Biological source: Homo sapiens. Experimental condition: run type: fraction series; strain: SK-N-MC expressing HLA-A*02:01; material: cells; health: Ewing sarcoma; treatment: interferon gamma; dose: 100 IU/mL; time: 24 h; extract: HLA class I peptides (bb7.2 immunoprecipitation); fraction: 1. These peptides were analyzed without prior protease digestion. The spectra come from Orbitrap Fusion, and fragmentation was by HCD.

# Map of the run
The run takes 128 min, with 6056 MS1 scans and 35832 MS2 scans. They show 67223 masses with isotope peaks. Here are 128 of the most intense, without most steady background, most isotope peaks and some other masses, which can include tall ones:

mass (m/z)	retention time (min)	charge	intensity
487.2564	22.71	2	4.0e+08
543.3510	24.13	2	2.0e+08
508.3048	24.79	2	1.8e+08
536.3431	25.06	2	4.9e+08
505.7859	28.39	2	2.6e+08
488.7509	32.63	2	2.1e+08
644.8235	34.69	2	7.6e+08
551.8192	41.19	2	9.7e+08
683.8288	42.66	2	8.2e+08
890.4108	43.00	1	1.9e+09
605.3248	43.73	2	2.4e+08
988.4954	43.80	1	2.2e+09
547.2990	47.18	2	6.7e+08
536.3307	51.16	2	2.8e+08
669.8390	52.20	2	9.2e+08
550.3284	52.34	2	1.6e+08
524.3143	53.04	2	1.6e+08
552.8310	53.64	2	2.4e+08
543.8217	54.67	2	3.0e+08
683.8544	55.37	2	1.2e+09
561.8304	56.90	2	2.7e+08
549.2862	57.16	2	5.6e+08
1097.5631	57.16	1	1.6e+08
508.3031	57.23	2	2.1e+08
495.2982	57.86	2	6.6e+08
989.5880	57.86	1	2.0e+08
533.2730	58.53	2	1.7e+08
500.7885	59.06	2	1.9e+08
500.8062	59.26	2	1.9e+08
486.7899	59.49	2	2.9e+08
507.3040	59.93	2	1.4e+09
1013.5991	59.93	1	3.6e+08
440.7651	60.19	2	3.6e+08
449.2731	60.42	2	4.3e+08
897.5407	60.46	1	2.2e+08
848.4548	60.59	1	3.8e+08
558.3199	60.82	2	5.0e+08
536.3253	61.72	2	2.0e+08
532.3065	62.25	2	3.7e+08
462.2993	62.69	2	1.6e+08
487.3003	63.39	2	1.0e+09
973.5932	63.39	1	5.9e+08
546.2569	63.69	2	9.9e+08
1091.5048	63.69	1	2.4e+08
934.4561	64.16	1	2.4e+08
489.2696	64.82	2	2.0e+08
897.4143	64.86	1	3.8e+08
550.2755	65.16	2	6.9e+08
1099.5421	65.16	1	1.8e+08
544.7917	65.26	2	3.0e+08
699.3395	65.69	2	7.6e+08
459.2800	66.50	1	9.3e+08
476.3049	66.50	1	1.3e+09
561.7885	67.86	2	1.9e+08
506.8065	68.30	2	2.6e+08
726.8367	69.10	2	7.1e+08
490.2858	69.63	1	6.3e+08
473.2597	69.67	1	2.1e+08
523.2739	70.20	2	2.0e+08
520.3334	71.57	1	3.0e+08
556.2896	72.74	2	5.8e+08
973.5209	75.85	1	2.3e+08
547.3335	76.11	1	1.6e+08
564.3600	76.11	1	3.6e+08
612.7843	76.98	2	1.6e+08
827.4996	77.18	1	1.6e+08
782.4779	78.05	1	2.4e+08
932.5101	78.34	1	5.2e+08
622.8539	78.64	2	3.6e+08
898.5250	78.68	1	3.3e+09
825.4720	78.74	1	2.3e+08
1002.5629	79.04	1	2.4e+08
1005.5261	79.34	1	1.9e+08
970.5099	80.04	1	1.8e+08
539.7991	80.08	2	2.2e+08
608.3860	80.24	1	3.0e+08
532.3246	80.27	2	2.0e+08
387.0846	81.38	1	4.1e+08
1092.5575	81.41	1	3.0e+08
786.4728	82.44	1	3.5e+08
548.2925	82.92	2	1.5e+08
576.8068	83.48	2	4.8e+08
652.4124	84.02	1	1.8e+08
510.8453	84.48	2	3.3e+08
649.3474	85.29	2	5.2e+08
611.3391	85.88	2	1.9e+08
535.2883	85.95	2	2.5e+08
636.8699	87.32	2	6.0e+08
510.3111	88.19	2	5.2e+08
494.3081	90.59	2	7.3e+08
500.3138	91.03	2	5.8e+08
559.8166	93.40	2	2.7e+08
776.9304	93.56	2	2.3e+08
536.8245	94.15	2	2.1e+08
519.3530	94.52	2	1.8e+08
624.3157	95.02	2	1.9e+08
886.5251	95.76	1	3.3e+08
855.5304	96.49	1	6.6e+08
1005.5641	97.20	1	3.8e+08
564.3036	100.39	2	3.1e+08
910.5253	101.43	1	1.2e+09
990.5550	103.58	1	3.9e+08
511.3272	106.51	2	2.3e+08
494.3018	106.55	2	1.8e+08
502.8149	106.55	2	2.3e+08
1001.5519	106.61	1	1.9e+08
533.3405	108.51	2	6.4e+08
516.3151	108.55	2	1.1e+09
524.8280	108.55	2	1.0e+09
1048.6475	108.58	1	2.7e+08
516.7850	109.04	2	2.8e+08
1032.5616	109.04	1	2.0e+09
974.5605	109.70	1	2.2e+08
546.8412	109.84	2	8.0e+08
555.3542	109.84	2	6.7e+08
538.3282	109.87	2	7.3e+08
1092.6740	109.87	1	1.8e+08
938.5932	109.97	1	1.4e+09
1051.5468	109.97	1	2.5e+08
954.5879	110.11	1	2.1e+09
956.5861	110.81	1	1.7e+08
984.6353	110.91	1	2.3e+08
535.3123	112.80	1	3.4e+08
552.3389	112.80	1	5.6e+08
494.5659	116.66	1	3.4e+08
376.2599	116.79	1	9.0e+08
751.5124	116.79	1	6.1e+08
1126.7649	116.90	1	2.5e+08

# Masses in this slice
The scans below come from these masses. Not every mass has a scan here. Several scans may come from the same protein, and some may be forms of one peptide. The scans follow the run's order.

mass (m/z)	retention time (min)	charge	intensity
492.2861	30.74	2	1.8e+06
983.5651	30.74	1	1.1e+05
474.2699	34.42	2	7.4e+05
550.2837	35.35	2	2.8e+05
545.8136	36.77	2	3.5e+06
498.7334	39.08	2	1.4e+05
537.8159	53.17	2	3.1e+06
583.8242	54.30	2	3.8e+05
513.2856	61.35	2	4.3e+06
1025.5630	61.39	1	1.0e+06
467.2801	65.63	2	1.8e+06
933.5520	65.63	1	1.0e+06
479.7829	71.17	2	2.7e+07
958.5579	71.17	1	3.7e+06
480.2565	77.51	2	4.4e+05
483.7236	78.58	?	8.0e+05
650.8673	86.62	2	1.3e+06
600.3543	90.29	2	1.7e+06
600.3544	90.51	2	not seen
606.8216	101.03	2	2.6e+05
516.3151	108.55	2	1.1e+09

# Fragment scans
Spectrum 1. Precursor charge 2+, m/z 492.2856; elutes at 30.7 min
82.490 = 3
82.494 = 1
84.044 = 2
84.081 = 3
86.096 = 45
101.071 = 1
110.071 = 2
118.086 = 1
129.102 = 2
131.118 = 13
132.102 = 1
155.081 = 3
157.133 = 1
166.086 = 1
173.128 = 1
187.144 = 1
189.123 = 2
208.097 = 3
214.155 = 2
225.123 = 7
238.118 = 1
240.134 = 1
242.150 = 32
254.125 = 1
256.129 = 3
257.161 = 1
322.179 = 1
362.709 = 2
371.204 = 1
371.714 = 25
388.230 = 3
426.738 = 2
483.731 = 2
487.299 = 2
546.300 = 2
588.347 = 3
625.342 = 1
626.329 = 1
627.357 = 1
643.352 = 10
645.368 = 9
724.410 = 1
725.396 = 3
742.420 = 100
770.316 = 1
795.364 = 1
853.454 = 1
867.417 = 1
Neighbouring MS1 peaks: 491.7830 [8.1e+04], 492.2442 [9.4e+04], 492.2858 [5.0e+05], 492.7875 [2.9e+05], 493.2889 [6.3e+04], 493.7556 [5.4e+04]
Interpreted peaks: 84.044 (Imm-Q-NH3), 86.096 (Imm-L/I), 101.071 (Imm-Q), 118.086 (y1+), 155.081 (internal-PG), 214.155 (a2+), 225.123 (b2-NH3+), 238.118 (internal-PGT-H2O), 242.150 (b2+), 256.129 (internal-PGT), 257.161 (y2-NH3+), 322.179 (b3-NH3+), 362.709 (y7-H2O++), 371.204 (y3-NH3+), 371.714 (y7++), 388.230 (y3+), 426.738 (y8-H2O++), 487.299 (y4+), 588.347 (y5+), 625.342 (internal-PGTVNR), 627.357 (y6-H2O+), 645.368 (y6+), 724.410 (y7-H2O+), 725.396 (y7-NH3+), 742.420 (y7+), 853.454 (y8-NH3+)
Plausible peptides:
1. IQPGTVNRV (prob. 99%)

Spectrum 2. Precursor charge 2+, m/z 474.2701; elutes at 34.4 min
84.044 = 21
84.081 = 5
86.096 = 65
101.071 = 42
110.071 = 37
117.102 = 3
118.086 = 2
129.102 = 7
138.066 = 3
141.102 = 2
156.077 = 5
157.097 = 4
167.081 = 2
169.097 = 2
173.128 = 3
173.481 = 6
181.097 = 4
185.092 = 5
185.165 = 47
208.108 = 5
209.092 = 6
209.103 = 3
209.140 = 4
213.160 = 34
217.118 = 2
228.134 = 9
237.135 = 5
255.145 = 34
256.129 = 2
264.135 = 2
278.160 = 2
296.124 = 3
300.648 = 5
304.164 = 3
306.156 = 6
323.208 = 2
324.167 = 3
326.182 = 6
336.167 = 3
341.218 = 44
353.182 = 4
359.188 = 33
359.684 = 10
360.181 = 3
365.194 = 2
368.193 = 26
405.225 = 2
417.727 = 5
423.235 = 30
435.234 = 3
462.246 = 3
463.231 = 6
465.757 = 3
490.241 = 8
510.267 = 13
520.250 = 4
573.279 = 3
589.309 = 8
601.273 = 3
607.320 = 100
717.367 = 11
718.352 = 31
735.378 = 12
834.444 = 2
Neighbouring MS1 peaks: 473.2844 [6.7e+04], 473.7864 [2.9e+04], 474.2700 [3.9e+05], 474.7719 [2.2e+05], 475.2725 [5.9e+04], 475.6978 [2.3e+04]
Interpreted peaks: 84.044 (Imm-Q-NH3), 86.096 (Imm-L/I), 101.071 (Imm-Q), 110.071 (Imm-H), 118.086 (y1+), 141.102 (internal-PA-CO), 157.097 (internal-PS-CO), 167.081 (internal-PS-H2O), 169.097 (internal-PA), 185.092 (internal-PS), 185.165 (a2+), 209.103 (internal-AH), 213.160 (b2+), 228.134 (internal-VQ), 237.135 (y2-H2O+), 255.145 (y2+), 256.129 (internal-SPA), 304.164 (y6++), 306.156 (internal-PAH), 323.208 (b3-H2O+), 326.182 (y3+), 341.218 (b3+), 353.182 (internal-PSPA), 359.188 (y7-H2O++), 368.193 (y7++), 405.225 (y4-H2O+), 417.727 (y8++), 423.235 (y4+), 465.757 (precursor-NH3++), 490.241 (internal-PSPAH), 510.267 (y5+), 589.309 (y6-H2O+), 607.320 (y6+), 717.367 (y7-H2O+), 718.352 (y7-NH3+), 735.378 (y7+), 834.444 (y8+)
Plausible peptides:
1. IVQPSPAHV (prob. 99%)

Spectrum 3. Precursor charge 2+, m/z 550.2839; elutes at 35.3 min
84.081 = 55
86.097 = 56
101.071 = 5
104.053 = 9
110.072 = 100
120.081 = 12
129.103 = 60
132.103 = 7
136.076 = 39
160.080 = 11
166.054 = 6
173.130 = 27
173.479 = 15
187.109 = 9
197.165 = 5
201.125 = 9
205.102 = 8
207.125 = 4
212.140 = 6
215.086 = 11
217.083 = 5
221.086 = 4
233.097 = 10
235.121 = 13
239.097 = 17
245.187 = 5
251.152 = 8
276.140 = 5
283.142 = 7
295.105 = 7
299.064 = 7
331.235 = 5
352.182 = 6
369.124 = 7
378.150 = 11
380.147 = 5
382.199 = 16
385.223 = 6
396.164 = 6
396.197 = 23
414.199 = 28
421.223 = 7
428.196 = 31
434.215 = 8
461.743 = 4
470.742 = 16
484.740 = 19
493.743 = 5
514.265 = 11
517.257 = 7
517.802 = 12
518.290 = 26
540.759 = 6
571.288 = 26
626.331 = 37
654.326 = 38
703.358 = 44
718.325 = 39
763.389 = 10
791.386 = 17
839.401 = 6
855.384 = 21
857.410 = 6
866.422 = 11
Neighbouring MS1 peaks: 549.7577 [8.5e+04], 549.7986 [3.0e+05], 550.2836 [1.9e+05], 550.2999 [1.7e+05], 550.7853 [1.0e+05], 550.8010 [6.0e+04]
Interpreted peaks: 86.097 (Imm-L/I), 104.053 (Imm-M), 110.072 (Imm-H), 132.103 (y1+), 245.187 (y2+), 385.223 (b3+), 428.196 (b7++), 484.740 (b8++), 514.265 (b4+), 518.290 (precursor-CH4SO++), 571.288 (b5+), 654.326 (b6-CH4SO+), 718.325 (b6+), 791.386 (b7-CH4SO+), 855.384 (b7+)
Plausible peptides:
1. RVEEGM[Oxidation]HLL (prob. 90%)

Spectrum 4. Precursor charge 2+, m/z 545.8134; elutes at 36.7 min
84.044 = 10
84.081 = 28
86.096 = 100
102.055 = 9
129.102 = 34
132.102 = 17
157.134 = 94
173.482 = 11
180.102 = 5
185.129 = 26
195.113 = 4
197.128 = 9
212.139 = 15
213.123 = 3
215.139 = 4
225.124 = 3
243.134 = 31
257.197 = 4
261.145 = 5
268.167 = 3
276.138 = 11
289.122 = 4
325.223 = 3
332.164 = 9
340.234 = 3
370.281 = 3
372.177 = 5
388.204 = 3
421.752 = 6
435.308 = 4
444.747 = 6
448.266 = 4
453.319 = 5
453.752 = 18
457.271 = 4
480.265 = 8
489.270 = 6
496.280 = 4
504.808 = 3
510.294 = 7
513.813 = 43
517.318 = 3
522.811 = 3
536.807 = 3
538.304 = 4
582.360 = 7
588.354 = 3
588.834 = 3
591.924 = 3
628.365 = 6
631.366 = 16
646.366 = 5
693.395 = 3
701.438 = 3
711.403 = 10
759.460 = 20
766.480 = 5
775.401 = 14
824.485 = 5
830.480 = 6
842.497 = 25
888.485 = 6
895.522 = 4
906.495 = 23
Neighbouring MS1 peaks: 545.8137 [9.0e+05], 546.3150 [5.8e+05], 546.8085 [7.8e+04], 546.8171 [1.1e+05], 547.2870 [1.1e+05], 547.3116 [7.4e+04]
Interpreted peaks: 84.044 (Imm-E-H2O), 84.081 (Imm-K-NH3), 86.096 (Imm-L/I), 102.055 (Imm-E), 132.102 (y1+), 157.134 (a2+), 185.129 (b2+), 243.134 (y2-H2O+), 257.197 (internal-KK), 261.145 (y2+), 268.167 (b3-CH4SO+), 276.138 (internal-M[Oxidation]K), 332.164 (b3+), 370.281 (internal-KKL), 372.177 (y3-H2O+), 421.752 (y7-CH4SO++), 444.747 (y7-H2O++), 453.752 (y7++), 480.265 (b8++), 510.294 (y8++), 513.813 (precursor-CH4SO++), 517.318 (internal-IM[Oxidation]KK), 536.807 (precursor-H2O++), 588.354 (b5+), 631.366 (y5+), 701.438 (b6+), 759.460 (y6+), 766.480 (b7-CH4SO+), 830.480 (b7+), 842.497 (y7-CH4SO+), 888.485 (y7-H2O+), 895.522 (b8-CH4SO+), 906.495 (y7+)
Plausible peptides:
1. AIM[Oxidation]KKLEEL (prob. 99%)

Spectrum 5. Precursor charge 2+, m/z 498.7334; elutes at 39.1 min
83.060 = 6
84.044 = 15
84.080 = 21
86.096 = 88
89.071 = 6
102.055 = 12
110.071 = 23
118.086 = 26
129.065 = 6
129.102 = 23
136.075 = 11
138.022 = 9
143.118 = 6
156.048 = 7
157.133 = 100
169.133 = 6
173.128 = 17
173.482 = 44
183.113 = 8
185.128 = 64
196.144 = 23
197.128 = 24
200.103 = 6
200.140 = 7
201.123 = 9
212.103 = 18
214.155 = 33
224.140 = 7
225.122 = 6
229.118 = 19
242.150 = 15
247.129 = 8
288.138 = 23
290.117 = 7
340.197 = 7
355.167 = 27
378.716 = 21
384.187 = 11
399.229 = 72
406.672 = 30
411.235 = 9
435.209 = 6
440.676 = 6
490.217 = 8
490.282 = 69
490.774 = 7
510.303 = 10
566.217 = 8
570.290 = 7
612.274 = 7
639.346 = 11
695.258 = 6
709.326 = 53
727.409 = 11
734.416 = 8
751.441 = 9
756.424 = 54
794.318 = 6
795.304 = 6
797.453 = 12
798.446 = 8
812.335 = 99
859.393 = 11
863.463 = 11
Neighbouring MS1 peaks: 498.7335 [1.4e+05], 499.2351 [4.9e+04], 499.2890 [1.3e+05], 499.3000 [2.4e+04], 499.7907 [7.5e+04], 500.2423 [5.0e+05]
Interpreted peaks: 84.044 (Imm-E-H2O), 86.096 (Imm-L/I), 102.055 (Imm-E), 110.071 (Imm-H), 118.086 (y1+), 157.133 (a2+), 185.128 (b2+), 212.103 (internal-PN), 229.118 (y2-H2O+), 247.129 (y2+), 288.138 (b3+), 355.167 (y6++), 384.187 (y3+), 406.672 (y7++), 490.217 (precursor-NH3++), 612.274 (y5+), 709.326 (y6+), 794.318 (y7-H2O+), 795.304 (y7-NH3+), 812.335 (y7+)
Plausible peptides:
1. AICPNNHEV (prob. 95%)

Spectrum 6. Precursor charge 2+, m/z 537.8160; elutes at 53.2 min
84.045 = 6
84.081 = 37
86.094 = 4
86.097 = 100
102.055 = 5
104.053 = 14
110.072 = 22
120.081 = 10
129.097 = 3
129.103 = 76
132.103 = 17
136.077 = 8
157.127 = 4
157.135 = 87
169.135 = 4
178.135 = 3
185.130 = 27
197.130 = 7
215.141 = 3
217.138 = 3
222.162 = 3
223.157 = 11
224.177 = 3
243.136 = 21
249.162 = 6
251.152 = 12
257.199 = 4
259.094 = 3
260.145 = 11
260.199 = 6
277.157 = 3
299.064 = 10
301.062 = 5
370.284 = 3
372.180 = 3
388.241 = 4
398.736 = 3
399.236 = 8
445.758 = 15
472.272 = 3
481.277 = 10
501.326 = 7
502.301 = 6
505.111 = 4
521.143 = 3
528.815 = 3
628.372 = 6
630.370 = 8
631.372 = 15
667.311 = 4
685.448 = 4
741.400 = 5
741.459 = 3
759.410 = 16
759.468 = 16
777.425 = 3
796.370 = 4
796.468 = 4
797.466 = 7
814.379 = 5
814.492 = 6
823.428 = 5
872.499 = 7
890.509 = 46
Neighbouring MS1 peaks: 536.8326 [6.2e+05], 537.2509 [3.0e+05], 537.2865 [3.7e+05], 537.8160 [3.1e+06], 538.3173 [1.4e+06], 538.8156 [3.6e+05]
Relative to scan 4, this peptide measures about 15.99 Da lighter. Recurring here: scan 4's b2+, y1+, y5+ and y6+. Moved by the same mass, divided by the ion's charge: scan 4's b6+ to 685.448, b7+ to 814.492, b8++ to 472.272, y7+ to 890.509, y7++ to 445.758.
Interpreted peaks: 84.045 (Imm-E-H2O), 84.081 (Imm-K-NH3), 86.097 (Imm-L/I), 102.055 (Imm-E), 104.053 (Imm-M), 132.103 (y1+), 157.135 (a2+), 185.130 (b2+), 243.136 (y2-H2O+), 257.199 (internal-KK), 259.094 (internal-EE), 260.145 (internal-MK), 370.284 (internal-KKL), 372.180 (y3-H2O+), 388.241 (internal-MKK), 399.236 (b7-NH3++), 445.758 (y7++), 472.272 (b8++), 501.326 (internal-IMKK), 502.301 (y8++), 528.815 (precursor-H2O++), 631.372 (y5+), 685.448 (b6+), 741.459 (y6-H2O+), 759.468 (y6+), 797.466 (b7-NH3+), 814.492 (b7+), 872.499 (y7-H2O+), 890.509 (y7+)
Plausible peptides:
1. AIMKKLEEL (prob. 99%)

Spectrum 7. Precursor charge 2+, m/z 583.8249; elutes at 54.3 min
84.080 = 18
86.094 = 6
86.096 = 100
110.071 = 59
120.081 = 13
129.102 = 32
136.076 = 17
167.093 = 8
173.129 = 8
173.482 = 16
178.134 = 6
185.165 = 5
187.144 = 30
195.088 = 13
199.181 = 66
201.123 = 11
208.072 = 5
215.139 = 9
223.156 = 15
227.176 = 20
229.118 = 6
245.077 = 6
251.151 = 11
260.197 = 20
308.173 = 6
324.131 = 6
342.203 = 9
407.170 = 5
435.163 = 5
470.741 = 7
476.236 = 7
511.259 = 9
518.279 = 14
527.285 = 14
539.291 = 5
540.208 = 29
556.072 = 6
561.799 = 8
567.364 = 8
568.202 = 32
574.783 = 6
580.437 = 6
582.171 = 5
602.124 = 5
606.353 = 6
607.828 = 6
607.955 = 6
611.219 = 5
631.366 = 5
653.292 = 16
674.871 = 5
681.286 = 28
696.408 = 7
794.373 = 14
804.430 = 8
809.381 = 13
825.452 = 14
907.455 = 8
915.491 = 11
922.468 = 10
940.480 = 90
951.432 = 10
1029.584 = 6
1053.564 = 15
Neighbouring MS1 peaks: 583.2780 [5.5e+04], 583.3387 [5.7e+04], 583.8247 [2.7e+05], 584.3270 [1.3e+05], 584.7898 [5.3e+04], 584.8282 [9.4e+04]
Interpreted peaks: 84.080 (Imm-K-NH3), 86.096 (Imm-L/I), 110.071 (Imm-H), 167.093 (internal-GH-CO), 195.088 (internal-GH), 199.181 (a2+), 201.123 (internal-LD-CO), 223.156 (internal-HI-CO), 227.176 (b2+), 229.118 (internal-LD), 245.077 (internal-DE), 251.151 (internal-HI), 260.197 (y2+), 308.173 (internal-GHI), 324.131 (internal-EGH), 342.203 (b3+), 470.741 (y8++), 518.279 (b9++), 527.285 (y9++), 567.364 (y5+), 696.408 (y6+), 794.373 (b7+), 825.452 (y7+), 907.455 (b8+), 922.468 (y8-H2O+), 940.480 (y8+), 1053.564 (y9+)
Plausible peptides:
1. LLDEEGHIKL (prob. 50%)
2. LLDEEGHIKI (prob. 50%)

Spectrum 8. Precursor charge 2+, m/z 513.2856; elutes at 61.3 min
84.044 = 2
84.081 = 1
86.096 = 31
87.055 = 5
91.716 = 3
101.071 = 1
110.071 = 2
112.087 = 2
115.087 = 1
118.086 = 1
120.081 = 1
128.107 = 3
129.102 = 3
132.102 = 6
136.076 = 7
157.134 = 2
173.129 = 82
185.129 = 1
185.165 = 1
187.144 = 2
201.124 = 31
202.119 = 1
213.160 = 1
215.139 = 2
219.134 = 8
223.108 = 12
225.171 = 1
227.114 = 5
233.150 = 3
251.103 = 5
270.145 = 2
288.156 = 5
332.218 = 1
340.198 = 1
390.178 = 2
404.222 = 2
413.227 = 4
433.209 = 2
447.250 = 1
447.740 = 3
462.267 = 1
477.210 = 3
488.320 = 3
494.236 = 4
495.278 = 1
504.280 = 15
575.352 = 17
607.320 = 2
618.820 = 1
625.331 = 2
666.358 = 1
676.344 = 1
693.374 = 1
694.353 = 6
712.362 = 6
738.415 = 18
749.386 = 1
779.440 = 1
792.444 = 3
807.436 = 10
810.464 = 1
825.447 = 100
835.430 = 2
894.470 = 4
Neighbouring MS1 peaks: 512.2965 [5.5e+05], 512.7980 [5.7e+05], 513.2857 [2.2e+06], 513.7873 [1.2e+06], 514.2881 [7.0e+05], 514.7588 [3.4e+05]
Interpreted peaks: 86.096 (Imm-L/I), 112.087 (Imm-R-NH3), 132.102 (y1+), 136.076 (Imm-Y), 173.129 (a2+), 201.124 (b2+), 219.134 (y2+), 223.108 (internal-SY-CO), 251.103 (internal-SY), 270.145 (b3-H2O+), 288.156 (b3+), 332.218 (y3+), 404.222 (b7++), 413.227 (y7++), 433.209 (b4-H2O+), 447.740 (b8++), 488.320 (y4+), 494.236 (internal-SYSR), 504.280 (precursor-H2O++), 575.352 (y5+), 666.358 (a6+), 676.344 (b6-H2O+), 694.353 (b6+), 738.415 (y6+), 779.440 (a7+), 807.436 (b7+), 825.447 (y7+), 894.470 (b8+)
Plausible peptides:
1. SLSYSRISL (prob. 99%)

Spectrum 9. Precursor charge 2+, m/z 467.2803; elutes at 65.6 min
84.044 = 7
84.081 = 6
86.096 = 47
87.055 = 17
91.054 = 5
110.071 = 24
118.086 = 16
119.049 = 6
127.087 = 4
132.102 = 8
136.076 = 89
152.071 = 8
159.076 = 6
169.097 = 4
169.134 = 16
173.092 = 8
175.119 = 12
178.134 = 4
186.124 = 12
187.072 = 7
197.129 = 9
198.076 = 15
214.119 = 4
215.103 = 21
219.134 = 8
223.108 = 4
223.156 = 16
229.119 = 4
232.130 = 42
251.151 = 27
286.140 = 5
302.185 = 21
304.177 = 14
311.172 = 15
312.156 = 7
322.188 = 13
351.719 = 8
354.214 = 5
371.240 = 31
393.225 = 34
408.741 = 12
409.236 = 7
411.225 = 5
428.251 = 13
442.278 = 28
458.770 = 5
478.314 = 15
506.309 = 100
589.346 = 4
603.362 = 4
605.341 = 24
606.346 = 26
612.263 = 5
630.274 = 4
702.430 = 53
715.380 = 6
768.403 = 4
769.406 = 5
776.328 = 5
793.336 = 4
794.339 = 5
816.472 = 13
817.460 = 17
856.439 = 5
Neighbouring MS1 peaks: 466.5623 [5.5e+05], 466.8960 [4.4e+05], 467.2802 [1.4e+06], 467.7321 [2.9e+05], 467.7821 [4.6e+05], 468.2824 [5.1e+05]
Interpreted peaks: 86.096 (Imm-L/I), 87.055 (Imm-N), 110.071 (Imm-H), 118.086 (y1+), 169.134 (internal-PV-CO), 197.129 (internal-PV), 214.119 (y2-H2O+), 215.103 (y2-NH3+), 223.156 (a2+), 232.130 (y2+), 251.151 (b2+), 302.185 (b6++), 304.177 (b3-H2O+), 311.172 (internal-PVN), 322.188 (b3+), 351.719 (b7++), 393.225 (b4+), 408.741 (b8++), 411.225 (y4-NH3+), 428.251 (y4+), 458.770 (precursor-NH3++), 478.314 (a5+), 506.309 (b5+), 603.362 (b6+), 702.430 (b7+), 816.472 (b8+)
Plausible peptides:
1. HLAALPVNV (prob. 99%)

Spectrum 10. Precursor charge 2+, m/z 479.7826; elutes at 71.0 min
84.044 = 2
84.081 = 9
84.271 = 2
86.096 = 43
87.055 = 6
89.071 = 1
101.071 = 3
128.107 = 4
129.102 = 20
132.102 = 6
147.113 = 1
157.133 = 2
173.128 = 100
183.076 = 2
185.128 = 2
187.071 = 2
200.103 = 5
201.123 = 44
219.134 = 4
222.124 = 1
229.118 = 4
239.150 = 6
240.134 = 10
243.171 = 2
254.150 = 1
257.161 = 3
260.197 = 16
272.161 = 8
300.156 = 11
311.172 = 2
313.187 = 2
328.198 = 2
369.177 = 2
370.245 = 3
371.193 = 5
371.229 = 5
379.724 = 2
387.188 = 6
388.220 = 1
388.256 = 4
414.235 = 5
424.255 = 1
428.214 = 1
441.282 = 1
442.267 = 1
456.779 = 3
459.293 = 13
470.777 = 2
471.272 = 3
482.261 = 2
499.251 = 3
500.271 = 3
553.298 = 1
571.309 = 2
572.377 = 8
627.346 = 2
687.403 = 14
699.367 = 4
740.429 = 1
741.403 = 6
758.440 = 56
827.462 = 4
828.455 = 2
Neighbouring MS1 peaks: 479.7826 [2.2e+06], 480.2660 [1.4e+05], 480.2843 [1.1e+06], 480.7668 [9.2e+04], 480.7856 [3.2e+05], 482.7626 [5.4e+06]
Interpreted peaks: 84.044 (Imm-Q-NH3), 84.081 (Imm-K-NH3), 86.096 (Imm-L/I), 101.071 (Imm-Q), 132.102 (y1+), 157.133 (internal-LA-CO), 173.128 (a2+), 185.128 (internal-LA), 187.071 (internal-AD), 200.103 (internal-AQ), 201.123 (b2+), 229.118 (internal-DI), 243.171 (y2-NH3+), 254.150 (b3-H2O+), 257.161 (internal-QK), 260.197 (y2+), 272.161 (b3+), 300.156 (internal-LAD), 313.187 (internal-IAQ), 328.198 (internal-AQK), 369.177 (b4-H2O+), 370.245 (y3-H2O+), 371.193 (internal-ADIA), 371.229 (y3-NH3+), 379.724 (y7++), 387.188 (b4+), 388.256 (y3+), 414.235 (b8++), 428.214 (internal-DIAQ), 441.282 (y4-H2O+), 442.267 (y4-NH3+), 459.293 (y4+), 470.777 (precursor-H2O++), 471.272 (precursor-NH3++), 482.261 (b5-H2O+), 500.271 (b5+), 553.298 (b6-H2O+), 571.309 (b6+), 572.377 (y5+), 687.403 (y6+), 699.367 (b7+), 740.429 (y7-H2O+), 758.440 (y7+), 827.462 (b8+)
Plausible peptides:
1. SLADIAQKL (prob. 99%)

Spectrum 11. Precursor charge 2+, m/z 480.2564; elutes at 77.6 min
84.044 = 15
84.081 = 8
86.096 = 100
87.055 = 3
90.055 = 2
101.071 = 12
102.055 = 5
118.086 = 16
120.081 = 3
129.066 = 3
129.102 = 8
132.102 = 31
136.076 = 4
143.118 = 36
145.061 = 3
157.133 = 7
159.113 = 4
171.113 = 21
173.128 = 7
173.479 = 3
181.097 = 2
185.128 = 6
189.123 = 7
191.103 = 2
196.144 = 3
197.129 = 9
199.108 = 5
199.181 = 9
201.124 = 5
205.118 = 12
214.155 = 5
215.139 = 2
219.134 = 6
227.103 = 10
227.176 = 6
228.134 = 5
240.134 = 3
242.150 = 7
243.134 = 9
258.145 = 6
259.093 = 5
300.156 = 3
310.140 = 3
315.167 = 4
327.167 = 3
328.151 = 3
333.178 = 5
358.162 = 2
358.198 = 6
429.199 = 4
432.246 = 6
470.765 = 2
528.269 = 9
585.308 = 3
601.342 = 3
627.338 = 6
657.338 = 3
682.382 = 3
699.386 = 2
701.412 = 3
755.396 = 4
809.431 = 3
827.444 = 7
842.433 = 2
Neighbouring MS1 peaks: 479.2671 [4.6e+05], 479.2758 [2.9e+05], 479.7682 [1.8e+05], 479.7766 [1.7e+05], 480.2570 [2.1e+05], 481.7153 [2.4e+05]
Interpreted peaks: 84.044 (Imm-E-H2O), 86.096 (Imm-L/I), 101.071 (Imm-Q), 102.055 (Imm-E), 118.086 (y1+), 143.118 (a2+), 171.113 (b2+), 205.118 (y2+), 215.139 (internal-LE-CO), 228.134 (internal-VQ), 243.134 (internal-LE), 259.093 (internal-EE), 300.156 (b3+), 315.167 (y3-H2O+), 333.178 (y3+), 358.162 (internal-EEV), 429.199 (b4+), 432.246 (y4+), 528.269 (b5+), 627.338 (b6+), 755.396 (b7+), 842.433 (b8+)
Plausible peptides:
1. GLEEVVQSV (prob. 99%)

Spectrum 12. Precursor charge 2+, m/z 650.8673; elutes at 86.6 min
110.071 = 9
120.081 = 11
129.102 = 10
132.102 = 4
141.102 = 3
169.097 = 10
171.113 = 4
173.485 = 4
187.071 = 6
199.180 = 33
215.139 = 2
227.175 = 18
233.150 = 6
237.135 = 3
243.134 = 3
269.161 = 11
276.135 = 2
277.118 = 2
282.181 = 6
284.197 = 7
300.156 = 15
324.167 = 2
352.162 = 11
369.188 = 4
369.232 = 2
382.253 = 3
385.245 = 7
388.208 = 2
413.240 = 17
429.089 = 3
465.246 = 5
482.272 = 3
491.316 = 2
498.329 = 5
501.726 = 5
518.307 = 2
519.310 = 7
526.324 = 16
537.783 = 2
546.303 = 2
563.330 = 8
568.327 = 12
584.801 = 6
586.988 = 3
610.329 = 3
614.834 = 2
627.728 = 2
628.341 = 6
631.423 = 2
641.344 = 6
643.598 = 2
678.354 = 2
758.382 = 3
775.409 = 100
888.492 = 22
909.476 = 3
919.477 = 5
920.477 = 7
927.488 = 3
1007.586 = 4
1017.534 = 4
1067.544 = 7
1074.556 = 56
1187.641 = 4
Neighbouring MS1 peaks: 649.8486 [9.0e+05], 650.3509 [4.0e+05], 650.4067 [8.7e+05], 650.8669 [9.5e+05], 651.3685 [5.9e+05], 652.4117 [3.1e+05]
Interpreted peaks: 120.081 (Imm-F), 171.113 (internal-LG), 187.071 (internal-GE), 199.180 (a2+), 215.139 (internal-EI-CO), 227.175 (b2+), 243.134 (internal-EI), 276.135 (y2-H2O+), 277.118 (y2-NH3+), 284.197 (b3+), 300.156 (internal-LGE), 369.188 (internal-PDR), 385.245 (a4+), 388.208 (y6++), 413.240 (b4+), 482.272 (internal-IPDR), 498.329 (a5+), 526.324 (b5+), 537.783 (y9++), 546.303 (y4-NH3+), 563.330 (y4+), 568.327 (b10++), 610.329 (internal-PDRLQ), 678.354 (y5+), 758.382 (y6-NH3+), 775.409 (y6+), 888.492 (y7+), 1007.586 (b9+), 1017.534 (y8+), 1074.556 (y9+), 1187.641 (y10+)
Plausible peptides:
1. LLGEIPDRLQF (prob. 99%)

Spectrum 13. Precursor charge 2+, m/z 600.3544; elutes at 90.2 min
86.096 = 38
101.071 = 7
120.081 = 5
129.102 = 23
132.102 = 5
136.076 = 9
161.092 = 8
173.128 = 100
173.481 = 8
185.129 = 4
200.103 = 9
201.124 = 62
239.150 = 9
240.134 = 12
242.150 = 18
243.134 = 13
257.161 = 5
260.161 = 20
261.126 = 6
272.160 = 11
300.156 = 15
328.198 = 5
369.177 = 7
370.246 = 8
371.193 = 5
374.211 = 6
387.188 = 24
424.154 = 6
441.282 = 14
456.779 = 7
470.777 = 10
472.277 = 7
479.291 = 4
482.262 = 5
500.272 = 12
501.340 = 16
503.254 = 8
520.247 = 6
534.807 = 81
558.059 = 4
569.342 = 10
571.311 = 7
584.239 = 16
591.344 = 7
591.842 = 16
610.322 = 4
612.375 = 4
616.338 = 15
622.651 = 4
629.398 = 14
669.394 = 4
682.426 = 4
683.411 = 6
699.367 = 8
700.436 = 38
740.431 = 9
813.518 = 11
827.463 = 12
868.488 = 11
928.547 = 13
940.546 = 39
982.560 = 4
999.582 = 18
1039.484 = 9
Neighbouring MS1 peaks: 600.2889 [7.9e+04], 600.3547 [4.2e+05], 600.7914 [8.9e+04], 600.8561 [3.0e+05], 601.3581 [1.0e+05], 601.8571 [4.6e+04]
Against scan 10, the neutral mass is about 241.14 Da heavier. Recurring here: scan 10's b2+, b3+, b4+, b5+, b6+, b7+, b8+ and y1+. Shifted by that mass, divided by the ion's charge: that scan's b8++ to 534.807 (b10++ here), y2+ to 501.340 (y4+ here), y3+ to 629.398 (y5+ here), y4+ to 700.436 (y6+ here), y5+ to 813.518 (y7+ here).
Interpreted peaks: 86.096 (Imm-L/I), 101.071 (Imm-Q), 132.102 (y1+), 173.128 (a2+), 185.129 (internal-LA), 200.103 (internal-AQ), 201.124 (b2+), 242.150 (y2-H2O+), 243.134 (y2-NH3+), 257.161 (internal-QK), 260.161 (y2+), 272.160 (b3+), 300.156 (internal-LAD), 328.198 (internal-AQK), 369.177 (b4-H2O+), 370.246 (internal-QKL), 371.193 (internal-ADIA), 387.188 (b4+), 441.282 (internal-IAQK), 470.777 (b9++), 472.277 (a5+), 482.262 (b5-H2O+), 500.272 (b5+), 501.340 (y4+), 534.807 (b10++), 571.311 (b6+), 591.344 (precursor-H2O++), 591.842 (precursor-NH3++), 612.375 (y5-NH3+), 629.398 (y5+), 683.411 (y6-NH3+), 699.367 (b7+), 700.436 (y6+), 813.518 (y7+), 827.463 (b8+), 928.547 (y8+), 940.546 (b9+), 982.560 (y9-NH3+), 999.582 (y9+)
Plausible peptides:
1. SLADIAQKLQL (prob. 99%)

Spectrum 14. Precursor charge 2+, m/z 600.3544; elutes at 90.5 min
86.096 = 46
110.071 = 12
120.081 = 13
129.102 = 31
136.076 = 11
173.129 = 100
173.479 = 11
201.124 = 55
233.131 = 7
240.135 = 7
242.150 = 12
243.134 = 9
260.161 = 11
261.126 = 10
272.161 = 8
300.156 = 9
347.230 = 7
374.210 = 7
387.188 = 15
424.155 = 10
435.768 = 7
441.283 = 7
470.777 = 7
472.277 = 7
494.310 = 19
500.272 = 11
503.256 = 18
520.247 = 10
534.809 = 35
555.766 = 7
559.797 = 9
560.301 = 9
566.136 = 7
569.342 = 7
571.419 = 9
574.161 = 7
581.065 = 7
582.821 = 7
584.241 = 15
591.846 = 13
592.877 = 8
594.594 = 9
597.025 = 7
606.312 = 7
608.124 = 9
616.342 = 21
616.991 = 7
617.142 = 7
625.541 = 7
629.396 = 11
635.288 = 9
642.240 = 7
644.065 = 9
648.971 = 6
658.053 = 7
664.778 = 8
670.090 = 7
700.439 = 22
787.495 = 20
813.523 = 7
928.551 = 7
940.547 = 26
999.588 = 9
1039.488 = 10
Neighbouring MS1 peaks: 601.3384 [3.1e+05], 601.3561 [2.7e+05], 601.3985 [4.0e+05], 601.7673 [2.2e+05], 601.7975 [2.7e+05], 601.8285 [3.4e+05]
The same precursor as scan 13 and at about the same time. The peaks in common include that scan's b9++, b10++, y2+, y5+, y6+, y7+, y8+ and y9+.
Interpreted peaks: 86.096 (Imm-L/I), 173.129 (a2+), 201.124 (b2+), 242.150 (y2-H2O+), 243.134 (y2-NH3+), 260.161 (y2+), 272.161 (b3+), 300.156 (internal-LAD), 387.188 (b4+), 441.283 (internal-IAQK), 470.777 (b9++), 472.277 (a5+), 500.272 (b5+), 534.809 (b10++), 591.846 (precursor-NH3++), 629.396 (y5+), 700.439 (y6+), 813.523 (y7+), 928.551 (y8+), 940.547 (b9+), 999.588 (y9+)
Plausible peptides:
1. SLADIAQKLQL (prob. 99%)

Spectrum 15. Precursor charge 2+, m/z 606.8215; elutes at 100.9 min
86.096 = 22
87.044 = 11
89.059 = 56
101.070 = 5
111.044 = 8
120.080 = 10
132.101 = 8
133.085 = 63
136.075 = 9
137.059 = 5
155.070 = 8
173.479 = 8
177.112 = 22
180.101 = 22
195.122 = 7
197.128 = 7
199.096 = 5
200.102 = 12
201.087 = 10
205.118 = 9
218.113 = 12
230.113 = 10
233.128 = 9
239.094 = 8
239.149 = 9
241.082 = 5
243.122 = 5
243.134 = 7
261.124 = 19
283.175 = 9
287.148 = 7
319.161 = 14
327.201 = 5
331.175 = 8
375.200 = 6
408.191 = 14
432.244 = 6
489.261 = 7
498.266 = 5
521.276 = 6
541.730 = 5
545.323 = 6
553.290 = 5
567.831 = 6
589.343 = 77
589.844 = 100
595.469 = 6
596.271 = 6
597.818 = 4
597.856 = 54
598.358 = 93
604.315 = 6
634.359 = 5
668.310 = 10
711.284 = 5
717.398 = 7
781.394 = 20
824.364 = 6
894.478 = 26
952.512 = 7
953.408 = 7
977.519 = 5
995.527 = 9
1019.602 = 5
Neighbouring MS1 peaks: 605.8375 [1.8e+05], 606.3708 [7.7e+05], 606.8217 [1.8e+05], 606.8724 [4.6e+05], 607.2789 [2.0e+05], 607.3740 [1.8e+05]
Interpreted peaks: 86.096 (Imm-L/I), 101.070 (Imm-Q), 120.080 (Imm-F), 136.075 (Imm-Y), 197.128 (b2-CH4SO+), 200.102 (y2-H2O+), 201.087 (y2-NH3+), 218.113 (y2+), 233.128 (a2+), 261.124 (b2+), 319.161 (y3+), 408.191 (internal-PYF), 432.244 (y4+), 521.276 (internal-PYFL), 545.323 (y5+), 597.818 (precursor-H2O++), 634.359 (internal-PYFLL), 668.310 (b5+), 717.398 (b6-CH4SO+), 781.394 (b6+), 894.478 (b7+), 952.512 (y8+), 977.519 (b8-H2O+), 995.527 (b8+)
Plausible peptides:
1. LM[Oxidation]PYFLLTQA (prob. 99%)
Apparently also in the isolation window: SM[Oxidation]MPFTLEEL, charge 2, m/z 607.28; its peaks: 132.101 (y1+), 604.315 (y5+), 711.284 (b6+), 824.364 (b7+), 953.408 (b8+)

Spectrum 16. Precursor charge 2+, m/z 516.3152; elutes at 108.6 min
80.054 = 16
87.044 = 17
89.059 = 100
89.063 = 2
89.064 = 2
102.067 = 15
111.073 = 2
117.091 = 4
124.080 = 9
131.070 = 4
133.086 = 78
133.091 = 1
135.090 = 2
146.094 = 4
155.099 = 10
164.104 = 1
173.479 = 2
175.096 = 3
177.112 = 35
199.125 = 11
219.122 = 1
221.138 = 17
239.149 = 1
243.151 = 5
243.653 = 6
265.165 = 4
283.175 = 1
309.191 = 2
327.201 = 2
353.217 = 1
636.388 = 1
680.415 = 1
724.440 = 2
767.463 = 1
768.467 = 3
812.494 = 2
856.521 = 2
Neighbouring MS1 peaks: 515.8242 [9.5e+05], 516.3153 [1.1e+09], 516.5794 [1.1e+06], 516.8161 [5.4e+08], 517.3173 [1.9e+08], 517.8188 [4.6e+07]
Interpreted peaks: none
Plausible peptides: none found

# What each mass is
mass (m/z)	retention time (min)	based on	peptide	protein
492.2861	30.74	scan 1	IQPGTVNRV	GATAD2B
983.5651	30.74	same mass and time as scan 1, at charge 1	IQPGTVNRV	GATAD2B
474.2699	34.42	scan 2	IVQPSPAHV	GATAD2B
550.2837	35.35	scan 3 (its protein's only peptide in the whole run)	RVEEGM[Oxidation]HLL	ABCD1 (rests on one peptide)
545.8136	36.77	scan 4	AIM[Oxidation]KKLEEL	GTPBP4
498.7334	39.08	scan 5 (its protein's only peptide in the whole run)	AICPNNHEV	ARPC1B (rests on one peptide)
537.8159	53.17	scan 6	AIMKKLEEL	GTPBP4
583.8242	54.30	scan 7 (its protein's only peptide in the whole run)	LLDEEGHIKL (I or L uncertain)	RPS6KA1 (or a close relative) (rests on one peptide)
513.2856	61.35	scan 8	SLSYSRISL	PSMD3
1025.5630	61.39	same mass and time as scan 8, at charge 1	SLSYSRISL	PSMD3
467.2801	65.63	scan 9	HLAALPVNV	DHX29
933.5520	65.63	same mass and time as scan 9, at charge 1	HLAALPVNV	DHX29
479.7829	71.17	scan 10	SLADIAQKL	PSMD3
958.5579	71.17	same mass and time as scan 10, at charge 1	SLADIAQKL	PSMD3
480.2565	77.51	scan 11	GLEEVVQSV	GATAD2B
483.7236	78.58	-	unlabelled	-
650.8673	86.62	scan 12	LLGEIPDRLQF	PSMD3
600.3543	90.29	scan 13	SLADIAQKLQL	PSMD3
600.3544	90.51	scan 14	SLADIAQKLQL	PSMD3
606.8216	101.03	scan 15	LM[Oxidation]PYFLLTQA	PSMD3
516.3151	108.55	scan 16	probably an ethoxylated polymer, one of a series with steps of C2H4O	-

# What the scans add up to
- Scans 1, 2 and 11: 3 peptides of Transcriptional repressor p66-beta (GATAD2B, Q8WXI9). These scans cover residues 209-217, 324-332 and 393-401 of its 593 residues.
- Scans 8, 10, 12, 13, 14 and 15: 5 peptides of 26S proteasome non-ATPase regulatory subunit 3 (PSMD3, O43242). These scans cover residues 338-348, 357-366 and 411-428 of its 534 residues.